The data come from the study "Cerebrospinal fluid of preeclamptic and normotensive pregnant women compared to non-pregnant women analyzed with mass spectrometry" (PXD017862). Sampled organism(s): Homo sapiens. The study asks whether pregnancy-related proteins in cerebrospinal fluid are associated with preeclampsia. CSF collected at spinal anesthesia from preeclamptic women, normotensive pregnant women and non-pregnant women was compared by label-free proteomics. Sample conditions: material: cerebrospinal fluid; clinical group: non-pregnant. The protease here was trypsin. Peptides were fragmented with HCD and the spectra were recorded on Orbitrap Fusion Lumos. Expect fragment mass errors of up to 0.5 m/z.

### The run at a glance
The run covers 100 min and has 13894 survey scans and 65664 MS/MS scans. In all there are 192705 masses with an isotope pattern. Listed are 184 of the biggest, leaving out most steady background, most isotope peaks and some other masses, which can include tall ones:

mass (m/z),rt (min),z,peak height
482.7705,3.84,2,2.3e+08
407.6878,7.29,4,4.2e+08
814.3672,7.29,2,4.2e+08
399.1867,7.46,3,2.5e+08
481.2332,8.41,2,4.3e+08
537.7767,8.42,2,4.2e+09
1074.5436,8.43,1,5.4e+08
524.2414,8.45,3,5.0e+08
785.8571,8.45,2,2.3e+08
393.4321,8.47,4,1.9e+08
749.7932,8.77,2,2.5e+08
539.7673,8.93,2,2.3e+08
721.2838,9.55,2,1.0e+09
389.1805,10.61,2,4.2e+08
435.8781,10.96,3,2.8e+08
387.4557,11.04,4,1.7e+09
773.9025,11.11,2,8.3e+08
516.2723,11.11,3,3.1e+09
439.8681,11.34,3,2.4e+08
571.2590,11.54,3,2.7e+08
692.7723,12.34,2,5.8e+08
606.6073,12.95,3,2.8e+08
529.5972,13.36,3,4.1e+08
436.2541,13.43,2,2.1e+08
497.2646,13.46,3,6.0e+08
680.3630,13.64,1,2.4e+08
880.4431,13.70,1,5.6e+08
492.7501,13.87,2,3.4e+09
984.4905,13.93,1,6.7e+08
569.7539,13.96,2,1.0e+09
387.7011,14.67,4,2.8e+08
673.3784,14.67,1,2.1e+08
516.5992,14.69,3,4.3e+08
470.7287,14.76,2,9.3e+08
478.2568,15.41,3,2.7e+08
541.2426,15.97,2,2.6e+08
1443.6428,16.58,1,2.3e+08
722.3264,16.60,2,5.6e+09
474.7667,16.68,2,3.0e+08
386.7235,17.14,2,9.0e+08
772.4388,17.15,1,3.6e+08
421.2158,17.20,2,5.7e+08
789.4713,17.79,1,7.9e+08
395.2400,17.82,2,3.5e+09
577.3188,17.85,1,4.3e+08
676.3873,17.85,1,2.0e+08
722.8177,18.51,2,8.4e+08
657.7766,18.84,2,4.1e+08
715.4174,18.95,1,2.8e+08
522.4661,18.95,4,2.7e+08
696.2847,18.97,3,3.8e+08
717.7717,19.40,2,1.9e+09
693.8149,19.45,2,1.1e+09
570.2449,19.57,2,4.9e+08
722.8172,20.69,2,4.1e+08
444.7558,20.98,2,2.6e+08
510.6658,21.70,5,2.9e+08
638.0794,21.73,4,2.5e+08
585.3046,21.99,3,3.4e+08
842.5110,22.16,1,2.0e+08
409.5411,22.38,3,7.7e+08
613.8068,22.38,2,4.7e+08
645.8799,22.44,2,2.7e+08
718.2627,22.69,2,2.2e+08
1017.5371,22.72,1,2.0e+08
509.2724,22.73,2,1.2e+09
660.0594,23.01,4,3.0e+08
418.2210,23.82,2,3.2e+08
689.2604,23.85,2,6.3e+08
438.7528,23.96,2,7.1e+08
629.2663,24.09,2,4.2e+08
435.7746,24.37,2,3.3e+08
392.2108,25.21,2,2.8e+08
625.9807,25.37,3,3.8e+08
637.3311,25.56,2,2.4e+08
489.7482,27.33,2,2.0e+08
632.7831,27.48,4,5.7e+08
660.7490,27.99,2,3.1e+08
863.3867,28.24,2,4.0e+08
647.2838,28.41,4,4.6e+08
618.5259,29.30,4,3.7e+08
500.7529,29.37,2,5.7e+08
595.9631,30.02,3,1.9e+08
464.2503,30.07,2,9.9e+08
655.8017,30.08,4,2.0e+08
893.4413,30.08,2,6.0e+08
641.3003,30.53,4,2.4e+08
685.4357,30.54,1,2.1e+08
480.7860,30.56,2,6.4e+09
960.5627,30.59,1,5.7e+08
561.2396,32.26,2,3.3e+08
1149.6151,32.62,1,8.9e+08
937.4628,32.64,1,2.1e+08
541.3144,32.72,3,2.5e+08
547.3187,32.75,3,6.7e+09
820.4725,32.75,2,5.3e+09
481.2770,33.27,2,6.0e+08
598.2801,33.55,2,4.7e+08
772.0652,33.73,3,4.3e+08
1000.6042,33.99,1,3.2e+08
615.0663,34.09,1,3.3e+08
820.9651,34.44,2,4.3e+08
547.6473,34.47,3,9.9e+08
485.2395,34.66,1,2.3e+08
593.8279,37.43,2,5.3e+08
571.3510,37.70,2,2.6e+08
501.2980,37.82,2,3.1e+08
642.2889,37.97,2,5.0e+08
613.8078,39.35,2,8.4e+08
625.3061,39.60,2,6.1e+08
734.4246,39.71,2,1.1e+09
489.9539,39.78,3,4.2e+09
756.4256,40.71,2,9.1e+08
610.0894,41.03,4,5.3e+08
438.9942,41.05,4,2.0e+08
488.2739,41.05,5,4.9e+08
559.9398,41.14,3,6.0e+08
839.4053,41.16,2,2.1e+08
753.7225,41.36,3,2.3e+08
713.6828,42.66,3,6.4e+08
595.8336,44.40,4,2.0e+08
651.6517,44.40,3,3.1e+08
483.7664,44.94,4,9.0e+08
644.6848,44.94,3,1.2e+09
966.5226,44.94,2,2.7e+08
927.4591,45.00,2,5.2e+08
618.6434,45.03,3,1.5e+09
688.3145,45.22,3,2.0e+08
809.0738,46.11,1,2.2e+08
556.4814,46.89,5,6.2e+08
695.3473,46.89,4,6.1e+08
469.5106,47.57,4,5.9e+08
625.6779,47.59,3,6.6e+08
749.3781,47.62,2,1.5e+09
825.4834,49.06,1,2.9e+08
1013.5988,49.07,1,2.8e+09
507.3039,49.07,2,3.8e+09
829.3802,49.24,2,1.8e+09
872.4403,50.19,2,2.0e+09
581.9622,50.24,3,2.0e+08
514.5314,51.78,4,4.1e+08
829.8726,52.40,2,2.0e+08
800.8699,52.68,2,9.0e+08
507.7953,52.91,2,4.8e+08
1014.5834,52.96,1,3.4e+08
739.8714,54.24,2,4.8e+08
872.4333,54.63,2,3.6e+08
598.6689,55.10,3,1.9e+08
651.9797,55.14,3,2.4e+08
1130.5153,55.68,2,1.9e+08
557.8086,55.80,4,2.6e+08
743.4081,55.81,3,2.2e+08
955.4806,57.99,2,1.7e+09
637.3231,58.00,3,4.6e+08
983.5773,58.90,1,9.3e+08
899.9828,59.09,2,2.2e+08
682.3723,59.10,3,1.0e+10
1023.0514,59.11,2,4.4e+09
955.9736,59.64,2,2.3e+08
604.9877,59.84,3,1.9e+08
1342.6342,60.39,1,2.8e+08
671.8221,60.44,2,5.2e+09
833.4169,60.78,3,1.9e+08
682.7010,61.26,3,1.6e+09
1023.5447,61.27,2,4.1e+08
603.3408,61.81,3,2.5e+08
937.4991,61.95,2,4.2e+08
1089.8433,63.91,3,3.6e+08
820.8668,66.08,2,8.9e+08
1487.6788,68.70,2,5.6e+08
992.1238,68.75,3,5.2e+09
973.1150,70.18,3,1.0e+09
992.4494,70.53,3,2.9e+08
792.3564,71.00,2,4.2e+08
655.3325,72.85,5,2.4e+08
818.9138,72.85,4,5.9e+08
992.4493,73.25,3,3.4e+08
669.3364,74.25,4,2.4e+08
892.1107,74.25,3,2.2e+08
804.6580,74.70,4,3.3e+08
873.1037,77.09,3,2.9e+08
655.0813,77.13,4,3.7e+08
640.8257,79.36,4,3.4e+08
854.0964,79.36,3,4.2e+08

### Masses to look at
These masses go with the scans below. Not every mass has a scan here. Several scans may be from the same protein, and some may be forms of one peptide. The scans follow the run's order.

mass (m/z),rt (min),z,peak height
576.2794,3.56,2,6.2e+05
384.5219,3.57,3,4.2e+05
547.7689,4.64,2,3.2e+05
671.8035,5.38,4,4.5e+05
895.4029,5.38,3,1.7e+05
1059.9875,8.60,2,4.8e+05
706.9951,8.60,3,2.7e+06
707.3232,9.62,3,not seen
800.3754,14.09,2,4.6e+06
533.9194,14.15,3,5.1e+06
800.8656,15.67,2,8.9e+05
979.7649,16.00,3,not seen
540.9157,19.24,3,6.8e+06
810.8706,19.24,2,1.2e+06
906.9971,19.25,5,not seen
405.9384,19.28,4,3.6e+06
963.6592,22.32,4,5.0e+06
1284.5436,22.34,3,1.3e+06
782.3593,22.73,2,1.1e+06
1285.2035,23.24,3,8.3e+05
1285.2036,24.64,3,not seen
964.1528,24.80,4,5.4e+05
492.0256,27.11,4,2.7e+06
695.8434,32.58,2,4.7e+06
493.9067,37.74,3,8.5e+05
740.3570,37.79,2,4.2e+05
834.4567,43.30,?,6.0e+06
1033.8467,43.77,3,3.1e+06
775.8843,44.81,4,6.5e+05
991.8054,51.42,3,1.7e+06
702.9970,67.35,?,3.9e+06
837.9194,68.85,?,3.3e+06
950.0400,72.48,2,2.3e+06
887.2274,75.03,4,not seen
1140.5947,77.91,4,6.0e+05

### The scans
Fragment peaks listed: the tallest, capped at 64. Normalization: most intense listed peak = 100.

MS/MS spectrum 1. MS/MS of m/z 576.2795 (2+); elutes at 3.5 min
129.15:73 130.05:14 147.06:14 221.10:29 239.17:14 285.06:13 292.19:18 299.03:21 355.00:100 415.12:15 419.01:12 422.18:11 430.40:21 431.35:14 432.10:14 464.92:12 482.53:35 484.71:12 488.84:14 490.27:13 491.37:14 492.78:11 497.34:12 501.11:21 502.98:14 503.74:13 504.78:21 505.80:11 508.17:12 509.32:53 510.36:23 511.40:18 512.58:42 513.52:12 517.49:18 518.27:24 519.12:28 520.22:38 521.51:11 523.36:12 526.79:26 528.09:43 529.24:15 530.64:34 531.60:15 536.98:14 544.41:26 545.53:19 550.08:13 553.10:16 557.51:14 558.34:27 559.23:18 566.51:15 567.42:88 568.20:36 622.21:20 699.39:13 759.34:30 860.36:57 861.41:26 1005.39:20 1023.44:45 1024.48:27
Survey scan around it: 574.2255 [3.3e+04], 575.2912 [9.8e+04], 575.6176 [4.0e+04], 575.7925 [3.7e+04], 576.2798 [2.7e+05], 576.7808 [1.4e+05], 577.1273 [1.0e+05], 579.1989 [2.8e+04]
Peak assignments: y1 +K 147.06, y3 +C[Carbamidomethyl]D 422.18, y4 +S 509.32, y5 +L 622.21, y6 +H 759.34, y7 +T 860.36, y8 +Y 1023.44, y8++ 512.58, b2 +KY 292.19, b8 1005.39, y1-H2O 129.15, prec-H2O++ 567.42, y4 isotope 510.36, y7 isotope 861.41, y8 isotope 1024.48
Assignment: KYTHLSC[Carbamidomethyl]DK (0.99)
Source protein: Complement factor I (CFI, P05156)

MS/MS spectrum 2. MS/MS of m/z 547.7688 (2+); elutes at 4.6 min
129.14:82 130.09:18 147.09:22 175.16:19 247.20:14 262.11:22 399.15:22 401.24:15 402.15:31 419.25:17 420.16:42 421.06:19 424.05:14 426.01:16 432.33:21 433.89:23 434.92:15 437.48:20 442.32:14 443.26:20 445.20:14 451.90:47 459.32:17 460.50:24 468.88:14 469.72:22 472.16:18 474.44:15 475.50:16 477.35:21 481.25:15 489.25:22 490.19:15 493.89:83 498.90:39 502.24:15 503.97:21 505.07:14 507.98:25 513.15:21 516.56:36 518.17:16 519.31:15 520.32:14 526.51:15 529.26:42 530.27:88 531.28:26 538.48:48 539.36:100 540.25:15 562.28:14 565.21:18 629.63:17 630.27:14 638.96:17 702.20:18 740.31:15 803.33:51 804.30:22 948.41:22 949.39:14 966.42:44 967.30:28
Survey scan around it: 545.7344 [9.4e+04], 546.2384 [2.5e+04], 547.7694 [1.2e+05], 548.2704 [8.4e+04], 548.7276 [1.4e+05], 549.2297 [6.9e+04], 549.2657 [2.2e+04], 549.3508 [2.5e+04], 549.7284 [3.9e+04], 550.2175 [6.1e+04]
Relative to scan 1, the neutral mass is about 57.02 Da lighter. Shared peaks include that scan's y1. Shifted by that mass: scan 1's b8 to 948.41, y5 to 565.21, y6 to 702.20, y7 to 803.33, y8 to 966.42.
Peak assignments: y1 +K 147.09, y2 +D 262.11, y5 +LSC 565.21, y6 +H 702.20, y7 +T 803.33, y7++ 402.15, y8 +Y 966.42, b4 530.27, b8 948.41, y1-H2O 129.14, prec-H2O++ 538.48, b4 isotope 531.28, y7 isotope 804.30, y8 isotope 967.30
Assignment: KYTHLSCDK (0.99)
Source protein: Complement factor I (CFI, P05156)

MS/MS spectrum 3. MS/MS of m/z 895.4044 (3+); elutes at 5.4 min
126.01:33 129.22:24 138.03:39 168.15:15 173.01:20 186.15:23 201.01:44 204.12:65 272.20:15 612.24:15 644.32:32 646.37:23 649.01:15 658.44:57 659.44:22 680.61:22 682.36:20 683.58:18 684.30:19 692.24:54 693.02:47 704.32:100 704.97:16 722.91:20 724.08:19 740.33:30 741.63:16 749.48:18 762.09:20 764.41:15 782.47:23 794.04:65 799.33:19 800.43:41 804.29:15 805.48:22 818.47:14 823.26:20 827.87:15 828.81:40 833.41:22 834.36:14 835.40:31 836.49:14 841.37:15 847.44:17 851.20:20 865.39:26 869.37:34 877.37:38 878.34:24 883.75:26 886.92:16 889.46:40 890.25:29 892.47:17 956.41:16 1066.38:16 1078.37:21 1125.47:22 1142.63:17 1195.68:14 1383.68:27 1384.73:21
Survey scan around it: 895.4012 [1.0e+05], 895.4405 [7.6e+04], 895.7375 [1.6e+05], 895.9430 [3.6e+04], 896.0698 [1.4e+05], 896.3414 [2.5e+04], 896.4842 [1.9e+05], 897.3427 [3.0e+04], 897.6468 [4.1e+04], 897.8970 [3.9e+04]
Peak assignments: y5 612.24, y6 +H 749.48, y9 +DDS 1066.38, y10 +E 1195.68, y11++ +T 649.01, y12 +S 1383.68, y12++ 692.24, y15++ +TAV 827.87, y16++ +E 892.47, y17++ +K 956.41, y19++ +NE 1078.37, y20++ +E 1142.63, y22+++ +AE 828.81, b2 +AE 201.01, b3 +A 272.20, b6 +EEN 644.32, y1-H2O 129.22, y7-H2O 818.47, a2 173.01, prec-H2O+++ 889.46, y12 isotope 1384.73
Assignment: AEAEENEKETAVSTEDDSHHKAEK (0.99)
Source protein: SPARC-like protein 1 (SPARCL1, Q14515)

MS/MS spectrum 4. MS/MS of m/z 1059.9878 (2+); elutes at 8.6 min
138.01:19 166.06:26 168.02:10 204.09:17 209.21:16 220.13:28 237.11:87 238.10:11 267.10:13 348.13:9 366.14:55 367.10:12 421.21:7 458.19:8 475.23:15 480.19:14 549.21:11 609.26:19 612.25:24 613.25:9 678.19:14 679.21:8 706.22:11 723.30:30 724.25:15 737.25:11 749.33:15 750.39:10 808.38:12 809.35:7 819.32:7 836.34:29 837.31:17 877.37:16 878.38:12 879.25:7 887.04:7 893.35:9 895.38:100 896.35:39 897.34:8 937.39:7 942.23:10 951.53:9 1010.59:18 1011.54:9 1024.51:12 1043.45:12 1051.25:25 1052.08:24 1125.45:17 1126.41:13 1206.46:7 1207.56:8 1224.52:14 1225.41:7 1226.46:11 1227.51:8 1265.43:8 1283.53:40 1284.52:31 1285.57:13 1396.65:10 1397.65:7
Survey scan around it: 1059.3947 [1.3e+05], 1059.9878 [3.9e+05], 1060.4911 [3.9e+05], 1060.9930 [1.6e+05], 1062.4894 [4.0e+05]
Peak assignments: y4 475.23, y5 +H 612.25, y8 +PGE 895.38, y9 +E 1024.51, y10 +T 1125.45, y11 +T 1226.46, y12 +G 1283.53, y13 +I 1396.65, y18++ 1010.59, b2 +VH 237.11, b3 +E 366.14, b4 +N 480.19, b5 +E 609.26, b6 +N 723.30, b7 +I 836.34, b8 +G 893.35, b11 +TTE 1224.52, b16++ 887.04, b17++ +E 951.53, y4-NH3 458.19, y12-H2O 1265.43, b3-H2O 348.13, b6-NH3 706.22, b7-NH3 819.32, b11-H2O 1206.46, b11-NH3 1207.56, a2 209.21, a7 808.38, y8-H2O or y16++ 877.37, prec-H2O++ 1051.25, b3 isotope 367.10, y5 isotope 613.25, b7 isotope 837.31, y8 isotope 896.35, y10 isotope 1126.41, b11 isotope 1225.41, y11 isotope 1227.51, y12 isotope 1284.52, y13 isotope 1397.65
Assignment: VHENENIGTTEPGEHQEAK (0.99)
Source protein: SPARC-like protein 1 (SPARCL1, Q14515)

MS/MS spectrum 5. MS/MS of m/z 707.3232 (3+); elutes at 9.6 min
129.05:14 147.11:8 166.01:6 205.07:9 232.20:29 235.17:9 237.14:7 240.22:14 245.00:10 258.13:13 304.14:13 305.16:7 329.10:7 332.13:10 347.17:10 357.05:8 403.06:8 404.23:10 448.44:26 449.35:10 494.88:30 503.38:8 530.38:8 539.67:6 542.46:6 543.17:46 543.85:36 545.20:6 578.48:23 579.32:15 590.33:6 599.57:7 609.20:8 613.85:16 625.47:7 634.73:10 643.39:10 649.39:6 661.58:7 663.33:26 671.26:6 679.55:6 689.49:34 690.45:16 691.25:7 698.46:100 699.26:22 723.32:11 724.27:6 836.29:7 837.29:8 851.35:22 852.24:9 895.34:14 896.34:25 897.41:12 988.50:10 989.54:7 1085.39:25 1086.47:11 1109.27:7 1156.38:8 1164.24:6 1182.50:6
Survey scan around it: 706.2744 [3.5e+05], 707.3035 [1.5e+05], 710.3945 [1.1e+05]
Peak assignments: y1 +K 147.11, y3 +EA 347.17, y8 895.34, y13++ 698.46, b2 +VH 237.14, b5 +ENE 609.20, b7 +N[Deamidated]I 837.29, y1-H2O 129.05, y3-H2O 329.10, y6-H2O 723.32
Assignment: VHENEN[Deamidated]IGTTEPGEHQEAK (0.45) / VHENENIGTTEPGEHQ[Deamidated]EAK (0.40)
These differ only in where the modification sits.
Source protein: SPARC-like protein 1 (SPARCL1, Q14515)

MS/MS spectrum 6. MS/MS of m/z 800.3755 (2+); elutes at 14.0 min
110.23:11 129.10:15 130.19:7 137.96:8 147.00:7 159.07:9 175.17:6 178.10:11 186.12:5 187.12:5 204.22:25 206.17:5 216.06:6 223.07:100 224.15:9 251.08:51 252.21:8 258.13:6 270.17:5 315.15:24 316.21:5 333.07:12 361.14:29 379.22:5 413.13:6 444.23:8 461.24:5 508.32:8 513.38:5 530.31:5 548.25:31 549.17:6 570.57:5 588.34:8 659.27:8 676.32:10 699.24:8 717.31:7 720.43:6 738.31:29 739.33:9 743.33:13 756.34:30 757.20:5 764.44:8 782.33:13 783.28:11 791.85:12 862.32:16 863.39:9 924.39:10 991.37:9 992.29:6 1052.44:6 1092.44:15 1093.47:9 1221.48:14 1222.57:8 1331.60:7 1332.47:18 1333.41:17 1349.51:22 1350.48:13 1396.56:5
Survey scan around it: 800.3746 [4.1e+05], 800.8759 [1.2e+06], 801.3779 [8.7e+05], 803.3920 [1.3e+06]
Peak assignments: y1 +K 147.00, y2 +G 204.22, y3 +E 333.07, y4 +Q 461.24, y5 +S 548.25, y6 +Q 676.32, y7 +W 862.32, y8 +E 991.37, y9 +T 1092.44, y10 +E 1221.48, y11 +Q 1349.51, b2 +HI 251.08, b3 +Q 379.22, b4 +E 508.32, b6 +TE 738.31, b7 +W 924.39, b8 +Q 1052.44, b11 +SQE 1396.56, y1-H2O 129.10, y2-H2O 186.12, y2-NH3 187.12, y3-H2O 315.15, y4-NH3 444.23, y5-H2O 530.31, y6-NH3 659.27, y11-H2O 1331.60, y11-NH3 1332.47, b3-H2O 361.14, b6-H2O 720.43, a2 223.07, imm. W 159.07, y5 isotope 549.17, b6 isotope 739.33, y7 isotope 863.39, y8 isotope 992.29, y9 isotope 1093.47, y10 isotope 1222.57, y11-NH3 isotope 1333.41, y11 isotope 1350.48
Assignment: HIQETEWQSQEGK (0.99)
Source protein: SPARC-like protein 1 (SPARCL1, Q14515)

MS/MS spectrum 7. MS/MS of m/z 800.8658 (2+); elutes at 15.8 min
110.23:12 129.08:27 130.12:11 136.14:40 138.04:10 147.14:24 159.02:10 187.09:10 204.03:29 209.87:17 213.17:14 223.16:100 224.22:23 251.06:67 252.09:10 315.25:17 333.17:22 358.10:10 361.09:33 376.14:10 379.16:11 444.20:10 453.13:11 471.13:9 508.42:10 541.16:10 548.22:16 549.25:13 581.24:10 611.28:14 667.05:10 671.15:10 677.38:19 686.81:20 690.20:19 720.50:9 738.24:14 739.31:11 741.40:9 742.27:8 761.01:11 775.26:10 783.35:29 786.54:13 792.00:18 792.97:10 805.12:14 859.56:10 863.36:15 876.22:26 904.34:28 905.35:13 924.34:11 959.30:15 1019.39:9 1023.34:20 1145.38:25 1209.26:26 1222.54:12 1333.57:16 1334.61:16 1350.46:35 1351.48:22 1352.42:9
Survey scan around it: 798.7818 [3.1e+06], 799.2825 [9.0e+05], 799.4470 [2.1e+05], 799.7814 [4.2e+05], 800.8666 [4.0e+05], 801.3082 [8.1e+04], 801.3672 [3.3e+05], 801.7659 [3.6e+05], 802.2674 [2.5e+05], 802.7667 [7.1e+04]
Compared with scan 6, this peptide measures about 0.98 Da heavier. Recurring here: scan 6's b2, b3, b4, b6, b7, y1, y2 and y3.
Peak assignments: y1 +K 147.14, y2 +G 204.03, y3 +E 333.17, y6 +QSQ[Deamidated] 677.38, y7 +W 863.36, y10 +ETE 1222.54, y11 +Q 1350.46, b2 +HI 251.06, b3 +Q 379.16, b4 +E 508.42, b6 +TE 738.24, b7 +W 924.34, y1-H2O 129.08, y2-NH3 187.09, y4-H2O 444.20, y11-NH3 1333.57, b3-H2O 361.09, a2 223.16, a5 581.24, prec-H2O++ 792.00, imm. W 159.02, y11-NH3 isotope 1334.61, y11 isotope 1351.48
Assignment: HIQETEWQSQ[Deamidated]EGK (0.55) / HIQETEWQ[Deamidated]SQEGK (0.40)
These differ only in where the modification sits.
Source protein: SPARC-like protein 1 (SPARCL1, Q14515)

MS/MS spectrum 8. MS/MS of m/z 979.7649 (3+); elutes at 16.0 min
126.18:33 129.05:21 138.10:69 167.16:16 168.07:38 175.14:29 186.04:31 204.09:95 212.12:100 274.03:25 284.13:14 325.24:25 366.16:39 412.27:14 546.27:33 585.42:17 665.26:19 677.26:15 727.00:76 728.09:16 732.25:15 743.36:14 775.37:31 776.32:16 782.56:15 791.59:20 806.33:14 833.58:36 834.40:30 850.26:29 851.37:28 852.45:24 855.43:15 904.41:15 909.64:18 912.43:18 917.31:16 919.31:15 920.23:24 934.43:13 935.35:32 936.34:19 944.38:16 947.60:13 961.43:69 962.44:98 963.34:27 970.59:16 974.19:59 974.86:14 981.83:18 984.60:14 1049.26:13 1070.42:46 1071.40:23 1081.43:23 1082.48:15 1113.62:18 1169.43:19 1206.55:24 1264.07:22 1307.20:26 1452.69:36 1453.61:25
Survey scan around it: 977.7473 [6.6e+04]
Peak assignments: y1 +R 175.14, y4 +NQE 546.27, y6 +ND 775.37, y7 +H 912.43, y9 +GT 1070.42, y10++ +V 585.42, y13 +PGE 1452.69, y13++ 727.00, y14++ +E 791.59, y15++ +K 855.43, y16++ +E 920.23, y17++ +E 984.60, y18++ +E 1049.26, y19++ +E 1113.62, y21++ +GE 1206.55, y23++ +SN 1307.20, y24+++ +I 909.64, y25+++ +N 947.60, b2 +PN 212.12, b3 +I 325.24, b4 +S 412.27, b13++ 743.36, b17++ 934.43, b10-H2O 1081.43, y6 isotope 776.32, y9 isotope 1071.40, y13 isotope 1453.61
Assignment: PNISNGEEEEEKEPGEVGTHNDNQER (0.99)
Source protein: SPARC-like protein 1 (SPARCL1, Q14515)

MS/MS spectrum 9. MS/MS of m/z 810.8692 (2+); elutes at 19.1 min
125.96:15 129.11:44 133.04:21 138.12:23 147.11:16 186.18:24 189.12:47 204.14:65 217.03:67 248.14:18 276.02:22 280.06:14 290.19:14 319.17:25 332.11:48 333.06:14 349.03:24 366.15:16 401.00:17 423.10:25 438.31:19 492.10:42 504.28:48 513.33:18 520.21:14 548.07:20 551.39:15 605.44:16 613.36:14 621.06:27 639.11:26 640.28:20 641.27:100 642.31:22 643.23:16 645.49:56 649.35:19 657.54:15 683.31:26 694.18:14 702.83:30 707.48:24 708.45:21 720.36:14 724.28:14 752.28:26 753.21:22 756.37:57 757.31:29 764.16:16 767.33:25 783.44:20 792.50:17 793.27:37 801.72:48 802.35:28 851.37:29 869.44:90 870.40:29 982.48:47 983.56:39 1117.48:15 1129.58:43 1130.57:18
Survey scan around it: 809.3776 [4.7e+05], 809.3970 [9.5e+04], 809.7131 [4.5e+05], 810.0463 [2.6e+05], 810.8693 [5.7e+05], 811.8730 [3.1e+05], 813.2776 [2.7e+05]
Peak assignments: y1 +K 147.11, y2 +G 204.14, y3 +D 319.17, y5 +GK 504.28, y6 +H 641.27, y7 +D 756.37, y8 +L 869.44, y9 +I 982.48, y10 +F 1129.58, y11++ +C[Carbamidomethyl] 645.49, y12++ +D 702.83, y13++ +E 767.33, b2 +SE 217.03, b3 +D 332.11, b4 +C[Carbamidomethyl] 492.10, b5 +F 639.11, b6 +I 752.28, b9 +LDH 1117.48, y1-H2O 129.11, y2-H2O 186.18, y8-H2O 851.37, a2 189.12, a6 724.28, prec-H2O++ 801.72, y6 isotope 642.31, y7 isotope 757.31, y8 isotope 870.40, y10 isotope 1130.57
Assignment: SEDC[Carbamidomethyl]FILDHGKDGK (0.99)
Source protein: Gelsolin (GSN, P06396)

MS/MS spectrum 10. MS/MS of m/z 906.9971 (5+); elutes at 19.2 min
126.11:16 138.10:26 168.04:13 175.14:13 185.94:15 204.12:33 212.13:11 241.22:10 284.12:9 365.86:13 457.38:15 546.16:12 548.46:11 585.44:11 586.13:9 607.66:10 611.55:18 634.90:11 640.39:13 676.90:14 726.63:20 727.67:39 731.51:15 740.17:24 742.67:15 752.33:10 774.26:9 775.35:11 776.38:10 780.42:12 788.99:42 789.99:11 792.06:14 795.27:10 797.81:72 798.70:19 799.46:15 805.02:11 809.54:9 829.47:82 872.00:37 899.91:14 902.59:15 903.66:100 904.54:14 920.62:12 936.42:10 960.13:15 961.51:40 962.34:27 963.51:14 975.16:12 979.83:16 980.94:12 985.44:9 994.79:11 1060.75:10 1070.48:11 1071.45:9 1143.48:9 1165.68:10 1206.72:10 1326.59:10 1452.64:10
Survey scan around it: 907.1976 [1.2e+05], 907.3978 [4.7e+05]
Peak assignments: y1 +R 175.14, y4 +NQE 546.16, y6 +ND 775.35, y9 +GTH 1070.48, y10++ +V 585.44, y13 +PGE 1452.64, y21++ 1206.72, y21+++ 805.02, y23+++ +SN 872.00, b14++ 797.81, b17++ +PNI 960.13, b9-H2O 961.51, b20+++ or y13++ 726.63, b19++ or y28+++ 1060.75, b9-H2O isotope 962.34, y9 isotope 1071.45
Assignment: HSQGLRDQGNQ[Deamidated]EQDPNISNGEEEEEKEPGEVGTHNDNQER (0.20) / HSQGLRDQGNQEQ[Deamidated]DPNISNGEEEEEKEPGEVGTHNDNQER (0.20) / HSQ[Deamidated]GLRDQGNQEQDPNISNGEEEEEKEPGEVGTHNDNQER (0.15) / HSQGLRDQ[Deamidated]GNQEQDPNISNGEEEEEKEPGEVGTHNDNQER (0.10) / something unlisted (0.35)
These differ only in where the modification sits.
Source protein: SPARC-like protein 1 (SPARCL1, Q14515), if the peptide is right

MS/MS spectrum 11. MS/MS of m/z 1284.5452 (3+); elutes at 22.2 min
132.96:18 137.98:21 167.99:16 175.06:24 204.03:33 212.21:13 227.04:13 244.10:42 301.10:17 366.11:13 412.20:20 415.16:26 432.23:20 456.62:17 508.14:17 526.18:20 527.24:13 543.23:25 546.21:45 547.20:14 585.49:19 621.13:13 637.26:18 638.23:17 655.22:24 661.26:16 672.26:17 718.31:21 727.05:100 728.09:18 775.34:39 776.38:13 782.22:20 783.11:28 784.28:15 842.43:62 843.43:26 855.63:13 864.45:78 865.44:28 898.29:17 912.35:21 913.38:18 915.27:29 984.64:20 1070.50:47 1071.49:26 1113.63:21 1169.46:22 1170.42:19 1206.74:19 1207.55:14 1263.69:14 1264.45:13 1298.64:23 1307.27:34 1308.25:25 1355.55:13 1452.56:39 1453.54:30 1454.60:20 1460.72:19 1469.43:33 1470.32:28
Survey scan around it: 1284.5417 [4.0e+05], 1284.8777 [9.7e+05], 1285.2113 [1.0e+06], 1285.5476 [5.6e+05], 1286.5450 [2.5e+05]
Against scan 8, the neutral mass is about 914.34 Da heavier. The peaks in common include that scan's y10++, y13, y13++, y15++, y17++, y19++, y21++ and y23++.
Peak assignments: y1 +R 175.06, y3 +QE 432.23, y4 +N 546.21, y5 +D 661.26, y6 +N 775.34, y7 +H 912.35, y9 +GT 1070.50, y10 +V 1169.46, y10++ 585.49, y11 +E 1298.64, y12 +G 1355.55, y13 +P 1452.56, y13++ 727.05, y15++ +KE 855.63, y17++ +EE 984.64, y19++ +EE 1113.63, y21++ +GE 1206.74, y22++ +N 1263.69, y23++ +S 1307.27, y26++ +PNI 1469.43, b2 +DQ 244.10, b3 +G 301.10, b4 +N 415.16, b5 +Q 543.23, b6 +E 672.26, b8 +QD 915.27, b2-NH3 227.04, b5-NH3 526.18, b6-NH3 655.22, b7-H2O 782.22, b8-NH3 898.29, y4 isotope 547.20, y6 isotope 776.38, y9 isotope 1071.49, y10 isotope 1170.42, y13 isotope 1453.54
Assignment: DQGNQEQDPNISNGEEEEEKEPGEVGTHNDNQER (0.99)
Source protein: SPARC-like protein 1 (SPARCL1, Q14515)

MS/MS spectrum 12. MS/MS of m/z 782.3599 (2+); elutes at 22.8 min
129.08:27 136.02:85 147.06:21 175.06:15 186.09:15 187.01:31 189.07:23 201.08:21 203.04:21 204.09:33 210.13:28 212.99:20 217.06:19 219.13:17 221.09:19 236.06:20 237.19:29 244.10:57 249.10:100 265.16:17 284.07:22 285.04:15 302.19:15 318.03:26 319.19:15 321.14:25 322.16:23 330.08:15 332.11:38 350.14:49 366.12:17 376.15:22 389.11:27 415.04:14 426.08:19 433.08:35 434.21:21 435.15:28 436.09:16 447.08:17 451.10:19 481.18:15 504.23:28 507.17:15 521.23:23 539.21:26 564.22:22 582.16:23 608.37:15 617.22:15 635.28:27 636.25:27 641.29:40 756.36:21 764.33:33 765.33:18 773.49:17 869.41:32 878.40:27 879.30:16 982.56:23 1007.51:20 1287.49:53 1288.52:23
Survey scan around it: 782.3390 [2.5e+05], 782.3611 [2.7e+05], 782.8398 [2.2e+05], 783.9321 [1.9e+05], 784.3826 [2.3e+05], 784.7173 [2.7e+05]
Against scan 9, this peptide measures about 57.02 Da lighter. Shared peaks include scan 9's b3, y1, y2, y5, y6, y7, y8 and y9. Moved by the same mass: scan 9's b5 to 582.16.
Peak assignments: y1 +K 147.06, y2 +G 204.09, y4 +KD 447.08, y5 +G 504.23, y6 +H 641.29, y7 +D 756.36, y8 +L 869.41, y9 +I 982.56, b2 +SE 217.06, b3 +D 332.11, b5 +CF 582.16, y1-H2O 129.08, y2-H2O 186.09, b5-H2O 564.22, a2 189.07, b4 or y8++ 435.15, prec-H2O++ 773.49
Assignment: SEDCFILDHGKDGK (0.99)
Source protein: Gelsolin (GSN, P06396)

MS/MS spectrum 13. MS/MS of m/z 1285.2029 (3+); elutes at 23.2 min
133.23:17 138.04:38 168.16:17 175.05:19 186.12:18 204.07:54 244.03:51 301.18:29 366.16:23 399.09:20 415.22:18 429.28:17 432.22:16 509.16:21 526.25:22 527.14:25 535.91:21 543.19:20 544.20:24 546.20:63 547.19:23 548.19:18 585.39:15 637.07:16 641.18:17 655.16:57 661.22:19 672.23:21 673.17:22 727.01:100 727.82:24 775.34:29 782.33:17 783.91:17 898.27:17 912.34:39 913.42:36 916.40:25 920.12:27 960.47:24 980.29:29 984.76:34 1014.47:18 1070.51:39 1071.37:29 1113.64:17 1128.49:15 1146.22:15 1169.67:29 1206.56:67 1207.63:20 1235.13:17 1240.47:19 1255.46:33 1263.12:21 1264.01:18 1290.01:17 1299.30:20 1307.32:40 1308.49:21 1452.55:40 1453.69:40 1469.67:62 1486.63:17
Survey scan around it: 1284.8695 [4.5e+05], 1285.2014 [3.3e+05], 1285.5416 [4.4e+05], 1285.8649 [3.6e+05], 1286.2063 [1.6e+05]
Compared with scan 11, this peptide measures about 1.97 Da heavier. Shared peaks include that scan's y10++, y13, y13++, y17++, y19++, y21++, y23++ and y26++.
Peak assignments: y1 +R 175.05, y3 +QE 432.22, y4 +N 546.20, y5 +D 661.22, y6 +N 775.34, y7 +H 912.34, y9 +GT 1070.51, y9++ 535.91, y10 +V 1169.67, y10++ 585.39, y13 +PGE 1452.55, y13++ 727.01, y16++ +EKE 920.12, y17++ +E 984.76, y19++ +EE 1113.64, y21++ +GE 1206.56, y23++ +SN[Deamidated] 1307.32, y26++ +PNI 1469.67, y26+++ 980.29, b2 +DQ 244.03, b3 +G 301.18, b5 +NQ[Deamidated] 544.20, b6 +E 673.17, b8 +QD 916.40, b11 +PNI 1240.47, b5-H2O 526.25, b5-NH3 527.14, b6-H2O 655.16, b8-H2O 898.27, b4 or y3-NH3 415.22, y4 isotope 547.19, y9 isotope 1071.37, y13 isotope 1453.69
Assignment: DQGNQ[Deamidated]EQDPNISN[Deamidated]GEEEEEKEPGEVGTHNDNQER (0.60) / DQGN[Deamidated]QEQDPNISN[Deamidated]GEEEEEKEPGEVGTHNDNQER (0.15) / DQGNQEQ[Deamidated]DPNISN[Deamidated]GEEEEEKEPGEVGTHNDNQER (0.10) / DQGNQ[Deamidated]EQDPNISNGEEEEEKEPGEVGTHNDNQER at M+1 (0.05)
Source protein: SPARC-like protein 1 (SPARCL1, Q14515)

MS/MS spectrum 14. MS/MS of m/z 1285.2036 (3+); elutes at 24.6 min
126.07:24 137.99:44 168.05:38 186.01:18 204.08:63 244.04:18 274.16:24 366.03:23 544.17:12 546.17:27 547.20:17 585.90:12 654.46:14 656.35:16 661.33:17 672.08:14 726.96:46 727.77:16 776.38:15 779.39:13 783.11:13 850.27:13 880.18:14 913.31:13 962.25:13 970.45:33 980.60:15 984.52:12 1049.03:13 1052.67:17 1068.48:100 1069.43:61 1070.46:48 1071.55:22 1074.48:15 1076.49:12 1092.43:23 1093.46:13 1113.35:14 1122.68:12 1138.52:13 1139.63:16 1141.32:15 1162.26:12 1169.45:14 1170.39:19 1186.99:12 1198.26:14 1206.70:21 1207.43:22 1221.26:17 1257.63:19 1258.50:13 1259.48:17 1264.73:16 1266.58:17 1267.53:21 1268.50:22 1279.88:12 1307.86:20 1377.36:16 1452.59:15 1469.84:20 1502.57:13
Peak assignments: y4 546.17, y5 +D 661.33, y10 1169.45, y13 +PGE 1452.59, y13++ 726.96, y17++ 984.52, y18++ +E 1049.03, y19++ +E 1113.35, y21++ +GE 1206.70, y23++ +SN[Deamidated] 1307.86, y26++ +PNI 1469.84, b2 +DQ 244.04, b6 672.08
Assignment: DQGNQEQDPNISN[Deamidated]GEEEEEKEPGEVGTHNDNQER at M+1 (0.75) / something unlisted (0.25)
Source protein: SPARC-like protein 1 (SPARCL1, Q14515), if the peptide is right

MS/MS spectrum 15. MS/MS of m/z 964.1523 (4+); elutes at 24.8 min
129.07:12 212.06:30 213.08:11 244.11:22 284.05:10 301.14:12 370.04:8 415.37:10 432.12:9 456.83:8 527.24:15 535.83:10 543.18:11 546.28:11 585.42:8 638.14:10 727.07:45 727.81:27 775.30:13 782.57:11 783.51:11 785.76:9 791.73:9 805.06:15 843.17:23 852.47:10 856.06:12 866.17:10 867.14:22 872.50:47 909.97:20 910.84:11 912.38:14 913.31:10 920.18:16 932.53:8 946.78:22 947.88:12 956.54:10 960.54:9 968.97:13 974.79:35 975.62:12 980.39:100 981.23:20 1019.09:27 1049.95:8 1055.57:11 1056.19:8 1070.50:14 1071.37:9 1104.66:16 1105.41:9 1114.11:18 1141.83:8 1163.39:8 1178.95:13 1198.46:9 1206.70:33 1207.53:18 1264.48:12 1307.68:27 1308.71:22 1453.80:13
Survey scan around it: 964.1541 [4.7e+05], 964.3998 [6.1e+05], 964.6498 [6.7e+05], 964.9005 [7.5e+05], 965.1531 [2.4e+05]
Peak assignments: y3 +QER 432.12, y4 +N 546.28, y6 +ND 775.30, y7 +H 912.38, y7++ 456.83, y9 +GT 1070.50, y9++ 535.83, y10++ +V 585.42, y13++ +PGE 727.07, y16++ +EKE 920.18, y21++ 1206.70, y22++ +N[Deamidated] 1264.48, y22+++ 843.17, y23++ +S 1307.68, y23+++ 872.50, y24+++ +I 909.97, y26+++ +PN 980.39, b2 +DQ 244.11, b3 +G 301.14, b5 +NQ 543.18, b3-NH3 284.05, y29+++ or y19-H2O++ 1104.66, y7 isotope 913.31, y9 isotope 1071.37
Assignment: DQGNQEQ[Deamidated]DPNISN[Deamidated]GEEEEEKEPGEVGTHNDNQER (0.25) / DQGNQEQDPN[Deamidated]ISN[Deamidated]GEEEEEKEPGEVGTHNDNQER (0.20) / DQGNQEQDPNISN[Deamidated]GEEEEEKEPGEVGTHN[Deamidated]DNQER (0.15) / DQGNQEQDPNISNGEEEEEKEPGEVGTHN[Deamidated]DNQER at M+1 (0.15) / something unlisted (0.25)
Source protein: SPARC-like protein 1 (SPARCL1, Q14515), if the peptide is right

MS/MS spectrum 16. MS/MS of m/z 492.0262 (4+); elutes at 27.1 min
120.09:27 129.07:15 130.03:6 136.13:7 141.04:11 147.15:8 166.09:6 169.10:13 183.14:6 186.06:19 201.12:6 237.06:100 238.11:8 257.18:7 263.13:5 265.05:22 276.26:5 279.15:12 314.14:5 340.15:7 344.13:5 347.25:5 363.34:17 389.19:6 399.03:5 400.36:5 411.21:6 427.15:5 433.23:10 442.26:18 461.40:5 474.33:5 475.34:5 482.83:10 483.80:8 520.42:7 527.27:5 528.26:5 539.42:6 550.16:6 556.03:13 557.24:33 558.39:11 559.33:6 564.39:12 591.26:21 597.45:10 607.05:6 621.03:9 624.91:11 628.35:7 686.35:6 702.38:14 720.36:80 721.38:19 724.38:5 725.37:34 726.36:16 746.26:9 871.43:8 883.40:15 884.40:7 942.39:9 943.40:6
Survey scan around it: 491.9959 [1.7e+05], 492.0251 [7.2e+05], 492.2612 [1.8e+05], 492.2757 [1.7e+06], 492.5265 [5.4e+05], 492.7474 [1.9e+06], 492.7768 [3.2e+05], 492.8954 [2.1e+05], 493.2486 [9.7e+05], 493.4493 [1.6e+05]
Peak assignments: y1 +K 147.15, y3 +Q[Deamidated]A 347.25, y5 +PI 557.24, y5++ 279.15, y6 +A 628.35, y7 +P 725.37, y7++ 363.34, b2 +AN 186.06, b3 +A 257.18, b4 +G 314.14, b11++ 564.39, b12++ +I 621.03, y2-NH3 201.12, b2-NH3 169.10, y1-H2O or b3++ 129.07, b5 or y4-H2O 442.26, imm. F 120.09, y5 isotope 558.39, y7 isotope 726.36
Assignment: ANAGKPKDPTFIPAPIQ[Deamidated]AK (0.95)
Source protein: Angiotensinogen (AGT, P01019)

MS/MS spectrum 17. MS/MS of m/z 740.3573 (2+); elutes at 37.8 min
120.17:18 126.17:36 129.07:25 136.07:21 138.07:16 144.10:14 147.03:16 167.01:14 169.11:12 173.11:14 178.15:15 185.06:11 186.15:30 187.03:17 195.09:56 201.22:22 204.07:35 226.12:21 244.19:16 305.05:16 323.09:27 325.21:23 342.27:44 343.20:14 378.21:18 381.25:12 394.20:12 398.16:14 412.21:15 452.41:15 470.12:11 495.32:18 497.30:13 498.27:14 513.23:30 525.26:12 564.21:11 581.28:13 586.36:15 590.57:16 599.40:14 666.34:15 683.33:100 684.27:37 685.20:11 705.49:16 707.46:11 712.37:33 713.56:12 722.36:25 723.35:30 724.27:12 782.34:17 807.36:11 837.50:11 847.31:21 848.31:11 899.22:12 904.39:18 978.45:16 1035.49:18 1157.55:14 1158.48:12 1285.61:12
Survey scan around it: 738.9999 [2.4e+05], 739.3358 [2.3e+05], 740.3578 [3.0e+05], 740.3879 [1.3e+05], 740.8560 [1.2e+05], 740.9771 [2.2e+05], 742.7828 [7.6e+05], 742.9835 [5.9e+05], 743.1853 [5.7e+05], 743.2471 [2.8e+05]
Peak assignments: y1 +K 147.03, y4 +GAC 378.21, y5 +F 525.26, y10 1157.55, y11 +Q 1285.61, b2 +GH 195.09, b3 +Q 323.09, b5 +LQ 564.21, y1-H2O 129.07, b3-H2O 305.05, a2 167.01, imm. F 120.17, imm. Y 136.07, y10 isotope 1158.48
Assignment: GHQLQLDYFGACK (0.99)
Source protein: SPARC-like protein 1 (SPARCL1, Q14515)

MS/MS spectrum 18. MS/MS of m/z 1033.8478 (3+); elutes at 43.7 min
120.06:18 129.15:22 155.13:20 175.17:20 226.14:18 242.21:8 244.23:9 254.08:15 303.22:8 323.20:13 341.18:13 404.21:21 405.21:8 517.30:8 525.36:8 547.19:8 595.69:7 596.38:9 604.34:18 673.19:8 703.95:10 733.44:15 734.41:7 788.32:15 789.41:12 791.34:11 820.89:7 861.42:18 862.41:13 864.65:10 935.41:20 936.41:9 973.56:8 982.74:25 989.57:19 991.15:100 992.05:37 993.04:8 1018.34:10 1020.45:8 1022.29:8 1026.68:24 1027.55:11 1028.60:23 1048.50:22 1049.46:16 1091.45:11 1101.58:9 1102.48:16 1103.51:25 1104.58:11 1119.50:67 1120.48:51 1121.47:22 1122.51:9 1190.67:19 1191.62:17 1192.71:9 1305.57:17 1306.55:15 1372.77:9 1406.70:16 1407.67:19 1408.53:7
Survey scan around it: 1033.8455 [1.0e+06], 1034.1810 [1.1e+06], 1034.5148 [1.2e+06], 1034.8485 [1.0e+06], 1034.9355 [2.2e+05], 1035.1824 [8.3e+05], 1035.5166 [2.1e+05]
Peak assignments: y1 +R 175.17, y2 +K 303.22, y3 +T 404.21, y4 +I 517.30, y5 +S 604.34, y6 +E 733.44, y7 +Q 861.42, y8 +Q 989.57, y9 +N 1103.51, y10 +S 1190.67, y10++ 595.69, y11 +D 1305.57, y12 +T 1406.70, y12++ 703.95, y14++ +SF 820.89, y15++ +S 864.65, y18++ +PGV 991.15, y19++ +A 1026.68, b2 +KL 242.21, b6 673.19, b7 +D 788.32, b8 +F 935.41, b9 +L 1048.50, b10 +A 1119.50, b13 +PGV 1372.77, b10-H2O 1101.58, b10-NH3 1102.48, a9 1020.45, imm. F 120.06, y3 isotope 405.21, y6 isotope 734.41, b8 isotope 936.41, b9 isotope 1049.46, y9 isotope 1104.58, b10 isotope 1120.48, y10 isotope 1191.62, y11 isotope 1306.55
Assignment: KLSENTDFLAPGVSSFTDSNQQESITKR (0.99)
Source protein: SPARC-like protein 1 (SPARCL1, Q14515)

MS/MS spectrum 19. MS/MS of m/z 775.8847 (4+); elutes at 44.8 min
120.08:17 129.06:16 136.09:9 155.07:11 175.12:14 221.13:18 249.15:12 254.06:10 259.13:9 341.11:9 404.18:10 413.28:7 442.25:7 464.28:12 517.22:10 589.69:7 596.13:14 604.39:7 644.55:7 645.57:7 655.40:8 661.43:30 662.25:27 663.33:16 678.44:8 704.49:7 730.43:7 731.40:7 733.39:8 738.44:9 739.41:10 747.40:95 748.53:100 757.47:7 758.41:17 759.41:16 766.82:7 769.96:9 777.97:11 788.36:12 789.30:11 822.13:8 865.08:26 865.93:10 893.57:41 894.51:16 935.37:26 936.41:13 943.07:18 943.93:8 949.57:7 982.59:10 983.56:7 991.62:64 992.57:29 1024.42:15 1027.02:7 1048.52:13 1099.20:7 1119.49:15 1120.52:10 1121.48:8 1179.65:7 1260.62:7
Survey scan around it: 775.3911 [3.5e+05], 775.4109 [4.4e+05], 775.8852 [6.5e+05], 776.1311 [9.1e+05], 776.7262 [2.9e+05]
Peak assignments: y1 +R 175.12, y3 +TK 404.18, y4 +I 517.22, y4++ 259.13, y5 +S 604.39, y6 +E 733.39, y12++ 704.49, y13++ +F 777.97, y15++ +SS 865.08, y17++ +GV 943.07, y18++ +P 991.62, y18+++ 661.43, y19++ +A 1027.02, b7 788.36, b8 +F 935.37, b9 +L 1048.52, b10 +A 1119.49, b14++ 730.43, y18-H2O++ 982.59, imm. F 120.08, b8 isotope 936.41
Assignment: KLSENTDFLAPGVSSFTDSNQ[Deamidated]QESITKR (0.45) / KLSENTDFLAPGVSSFTDSNQQ[Deamidated]ESITKR (0.25) / KLSENTDFLAPGVSSFTDSN[Deamidated]QQESITKR (0.25)
These differ only in where the modification sits.
Source protein: SPARC-like protein 1 (SPARCL1, Q14515)

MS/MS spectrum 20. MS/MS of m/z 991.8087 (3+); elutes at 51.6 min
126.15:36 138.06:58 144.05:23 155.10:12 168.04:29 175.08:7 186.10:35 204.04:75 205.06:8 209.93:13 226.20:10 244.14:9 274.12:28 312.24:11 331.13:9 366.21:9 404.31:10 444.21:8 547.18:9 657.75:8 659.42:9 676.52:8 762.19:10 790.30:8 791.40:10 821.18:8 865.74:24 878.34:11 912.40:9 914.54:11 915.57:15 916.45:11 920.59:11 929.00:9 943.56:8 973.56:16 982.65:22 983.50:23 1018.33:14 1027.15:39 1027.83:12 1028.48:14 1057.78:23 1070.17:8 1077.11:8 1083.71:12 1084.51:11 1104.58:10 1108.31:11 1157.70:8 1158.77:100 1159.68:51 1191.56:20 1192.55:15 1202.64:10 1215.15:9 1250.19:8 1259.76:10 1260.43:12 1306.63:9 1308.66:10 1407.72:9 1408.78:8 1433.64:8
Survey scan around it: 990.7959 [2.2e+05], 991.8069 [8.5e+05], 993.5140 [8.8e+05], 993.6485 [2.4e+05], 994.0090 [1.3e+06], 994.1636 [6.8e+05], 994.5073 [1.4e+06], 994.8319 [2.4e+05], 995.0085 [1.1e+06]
Peak assignments: y1 +R 175.08, y3 +TK 404.31, y9 1104.58, y10 +S 1191.56, y11 +D 1306.63, y12 +T 1407.72, y16++ 914.54, y19++ +APG 1027.15, y20++ +L 1083.71, b4 444.21, b8 920.59, y18-H2O++ 982.65, b3-H2O 312.24, b7-NH3 790.30, b9-H2O 973.56, y10 isotope 1192.55, y12 isotope 1408.78
Assignment: LSENTDFLAPGVSSFTDSN[Deamidated]QQESITKR at M+1 (0.65) / LSENTDFLAPGVSSFTDSNQ[Deamidated]QESITKR at M+1 (0.20)
Source protein: SPARC-like protein 1 (SPARCL1, Q14515)

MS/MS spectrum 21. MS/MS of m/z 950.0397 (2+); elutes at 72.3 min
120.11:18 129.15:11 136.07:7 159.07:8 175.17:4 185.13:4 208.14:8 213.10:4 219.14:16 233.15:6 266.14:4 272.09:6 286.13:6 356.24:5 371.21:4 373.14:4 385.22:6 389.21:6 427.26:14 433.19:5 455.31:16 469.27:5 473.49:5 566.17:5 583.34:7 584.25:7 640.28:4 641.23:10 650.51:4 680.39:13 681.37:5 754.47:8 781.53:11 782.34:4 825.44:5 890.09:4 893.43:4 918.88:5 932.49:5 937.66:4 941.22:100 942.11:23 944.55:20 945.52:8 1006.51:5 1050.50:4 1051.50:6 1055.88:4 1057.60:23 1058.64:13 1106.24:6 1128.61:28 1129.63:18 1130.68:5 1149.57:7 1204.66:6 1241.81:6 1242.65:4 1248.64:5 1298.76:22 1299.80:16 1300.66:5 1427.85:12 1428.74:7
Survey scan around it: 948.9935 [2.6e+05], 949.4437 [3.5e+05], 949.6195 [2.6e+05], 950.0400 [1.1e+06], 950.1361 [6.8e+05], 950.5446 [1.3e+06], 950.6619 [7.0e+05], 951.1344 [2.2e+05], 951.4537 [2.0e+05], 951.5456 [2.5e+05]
Peak assignments: y1 +R 175.17, y2 +P 272.09, y3 +L 385.22, y6 +PVV 680.39, y7 +T 781.53, y8 +Y 944.55, y9 +L 1057.60, y10 +A 1128.61, y11 +L 1241.81, y12 +G 1298.76, y13 +Q[Deamidated] 1427.85, b3 +QPF 373.14, b2-H2O 208.14, b3-NH3 356.24, b4-NH3 455.31, b6-H2O 640.28, b6-NH3 641.23, b7-NH3 754.47, b8-NH3 825.44, prec-H2O++ 941.22, imm. F 120.11, imm. Y 136.07, y6 isotope 681.37, y7 isotope 782.34, y8 isotope 945.52, y9 isotope 1058.64, y10 isotope 1129.63, y11 isotope 1242.65, y12 isotope 1299.80, y13 isotope 1428.74
Assignment: QPFVQ[Deamidated]GLALYTPVVLPR (0.90)
Source protein: Angiotensinogen (AGT, P01019)

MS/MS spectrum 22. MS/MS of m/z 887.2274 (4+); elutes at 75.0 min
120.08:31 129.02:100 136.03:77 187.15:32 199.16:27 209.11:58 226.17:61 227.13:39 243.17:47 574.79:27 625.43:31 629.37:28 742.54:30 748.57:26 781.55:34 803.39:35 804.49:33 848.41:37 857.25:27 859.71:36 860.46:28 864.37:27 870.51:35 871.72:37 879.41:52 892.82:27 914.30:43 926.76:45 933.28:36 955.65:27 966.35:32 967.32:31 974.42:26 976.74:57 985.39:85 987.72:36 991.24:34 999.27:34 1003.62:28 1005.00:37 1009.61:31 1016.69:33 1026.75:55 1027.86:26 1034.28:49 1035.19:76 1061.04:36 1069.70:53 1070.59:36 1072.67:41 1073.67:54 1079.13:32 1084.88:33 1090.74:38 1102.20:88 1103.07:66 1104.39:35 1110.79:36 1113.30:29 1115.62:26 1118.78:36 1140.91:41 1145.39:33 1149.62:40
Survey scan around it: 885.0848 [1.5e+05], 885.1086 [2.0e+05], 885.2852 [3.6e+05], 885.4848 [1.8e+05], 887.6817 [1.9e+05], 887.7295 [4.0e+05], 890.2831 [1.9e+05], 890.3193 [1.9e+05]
Peak assignments: y5 629.37, y6 +L 742.54, y8 +TA 914.30, y10 +SA 1072.67, y27+++ 1026.75, y28+++ +E 1069.70, y29+++ +P 1102.20, b2 +NK 243.17, y9 or b17++ 985.39, imm. F 120.08, imm. Y 136.03
Assignment: NKPEVLEVTLNRPFLFAVYDQSATALHFLGR (0.50) / something unlisted (0.50)
Source protein: Angiotensinogen (AGT, P01019), if the peptide is right

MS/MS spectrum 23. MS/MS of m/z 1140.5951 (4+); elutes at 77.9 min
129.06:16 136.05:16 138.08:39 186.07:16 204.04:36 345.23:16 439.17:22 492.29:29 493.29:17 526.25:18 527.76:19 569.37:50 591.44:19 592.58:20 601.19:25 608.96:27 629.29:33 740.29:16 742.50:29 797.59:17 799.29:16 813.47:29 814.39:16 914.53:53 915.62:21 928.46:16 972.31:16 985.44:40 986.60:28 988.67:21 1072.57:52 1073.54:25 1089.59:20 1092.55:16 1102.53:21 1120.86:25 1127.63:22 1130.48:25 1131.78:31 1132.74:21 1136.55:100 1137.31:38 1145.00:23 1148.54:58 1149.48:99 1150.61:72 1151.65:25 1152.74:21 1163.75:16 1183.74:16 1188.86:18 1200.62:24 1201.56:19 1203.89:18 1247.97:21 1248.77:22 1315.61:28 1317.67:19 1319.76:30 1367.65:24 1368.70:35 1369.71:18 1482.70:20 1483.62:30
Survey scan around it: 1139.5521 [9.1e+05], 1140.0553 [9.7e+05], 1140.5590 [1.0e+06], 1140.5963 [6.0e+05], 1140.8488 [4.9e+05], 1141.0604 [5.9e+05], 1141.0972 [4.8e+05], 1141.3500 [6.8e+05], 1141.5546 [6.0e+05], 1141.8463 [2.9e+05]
Peak assignments: y3 +LGR 345.23, y4 +F 492.29, y5 +H 629.29, y6 +L 742.50, y7 +A 813.47, y8 +T 914.53, y9 +A 985.44, y10 +S 1072.57, y11 +Q 1200.62, y12 +D 1315.61, y30+++ 1145.00, b13 1482.70, b29+++ 1120.86, b4-H2O 439.17, b5-H2O 526.25, b23-NH3++ or b23-H2O++ 1317.67, y24++ or y36+++ 1368.70, imm. Y 136.05, y7 isotope 814.39, y8 isotope 915.62, y9 isotope 986.60, y10 isotope 1073.54, y11 isotope 1201.56
Assignment: EPTESTQQLNKPEVLEVTLNRPFLFAVYDQSATALHFLGR (0.90)
Source protein: Angiotensinogen (AGT, P01019)

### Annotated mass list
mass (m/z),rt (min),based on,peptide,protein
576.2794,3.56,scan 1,KYTHLSC[Carbamidomethyl]DK,CFI
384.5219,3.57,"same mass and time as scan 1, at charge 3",KYTHLSC[Carbamidomethyl]DK,CFI
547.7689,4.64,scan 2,KYTHLSCDK,CFI
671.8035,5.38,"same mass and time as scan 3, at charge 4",AEAEENEKETAVSTEDDSHHKAEK,SPARCL1
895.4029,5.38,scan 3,AEAEENEKETAVSTEDDSHHKAEK,SPARCL1
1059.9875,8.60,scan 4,VHENENIGTTEPGEHQEAK,SPARCL1
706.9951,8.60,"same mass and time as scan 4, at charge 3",VHENENIGTTEPGEHQEAK,SPARCL1
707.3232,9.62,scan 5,VHENEN[Deamidated]IGTTEPGEHQEAK (site uncertain),SPARCL1
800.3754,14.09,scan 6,HIQETEWQSQEGK,SPARCL1
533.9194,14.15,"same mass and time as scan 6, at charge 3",HIQETEWQSQEGK,SPARCL1
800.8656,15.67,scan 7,HIQETEWQSQ[Deamidated]EGK (site uncertain),SPARCL1
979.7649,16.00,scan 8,PNISNGEEEEEKEPGEVGTHNDNQER,SPARCL1
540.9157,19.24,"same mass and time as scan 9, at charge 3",SEDC[Carbamidomethyl]FILDHGKDGK,GSN
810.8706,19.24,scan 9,SEDC[Carbamidomethyl]FILDHGKDGK,GSN
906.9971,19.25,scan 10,HSQGLRDQGNQ[Deamidated]EQDPNISNGEEEEEKEPGEVGTHNDNQER (only a guess),"SPARCL1, if the peptide is right"
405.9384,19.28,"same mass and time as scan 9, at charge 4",SEDC[Carbamidomethyl]FILDHGKDGK,GSN
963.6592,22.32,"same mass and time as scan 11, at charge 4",DQGNQEQDPNISNGEEEEEKEPGEVGTHNDNQER,SPARCL1
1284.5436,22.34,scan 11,DQGNQEQDPNISNGEEEEEKEPGEVGTHNDNQER,SPARCL1
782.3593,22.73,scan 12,SEDCFILDHGKDGK,GSN
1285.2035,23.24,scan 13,DQGNQ[Deamidated]EQDPNISN[Deamidated]GEEEEEKEPGEVGTHNDNQER (modification uncertain),SPARCL1
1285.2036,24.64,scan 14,DQGNQEQDPNISN[Deamidated]GEEEEEKEPGEVGTHNDNQER at M+1 (uncertain),"SPARCL1, if the peptide is right"
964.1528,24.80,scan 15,DQGNQEQ[Deamidated]DPNISN[Deamidated]GEEEEEKEPGEVGTHNDNQER (only a guess),"SPARCL1, if the peptide is right"
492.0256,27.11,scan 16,ANAGKPKDPTFIPAPIQ[Deamidated]AK,AGT
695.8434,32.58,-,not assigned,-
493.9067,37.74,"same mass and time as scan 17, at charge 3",GHQLQLDYFGACK,SPARCL1
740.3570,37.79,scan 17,GHQLQLDYFGACK,SPARCL1
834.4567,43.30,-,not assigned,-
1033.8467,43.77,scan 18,KLSENTDFLAPGVSSFTDSNQQESITKR,SPARCL1
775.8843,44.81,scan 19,KLSENTDFLAPGVSSFTDSNQ[Deamidated]QESITKR (site uncertain),SPARCL1
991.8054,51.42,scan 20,LSENTDFLAPGVSSFTDSN[Deamidated]QQESITKR at M+1 (uncertain),SPARCL1
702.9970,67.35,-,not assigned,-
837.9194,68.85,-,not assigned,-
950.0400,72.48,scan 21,QPFVQ[Deamidated]GLALYTPVVLPR,AGT
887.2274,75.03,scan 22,NKPEVLEVTLNRPFLFAVYDQSATALHFLGR (only a guess),"AGT, if the peptide is right"
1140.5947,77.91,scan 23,EPTESTQQLNKPEVLEVTLNRPFLFAVYDQSATALHFLGR,AGT

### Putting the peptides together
- Scans 3, 4, 5, 6, 7, 8, 11, 13, 17, 18, 19 and 20: 8 peptides of SPARC-like protein 1 (SPARCL1, Q14515). These scans cover residues 47-70, 133-160, 187-220, 287-299, 390-408 and 498-510 of its 664 residues. Scans 10, 14 and 15 may belong here too.
- Scans 16, 21 and 23: 3 peptides of Angiotensinogen (AGT, P01019). These scans cover residues 48-66, 212-228 and 429-468 of its 476 residues. Scan 22 may belong here too.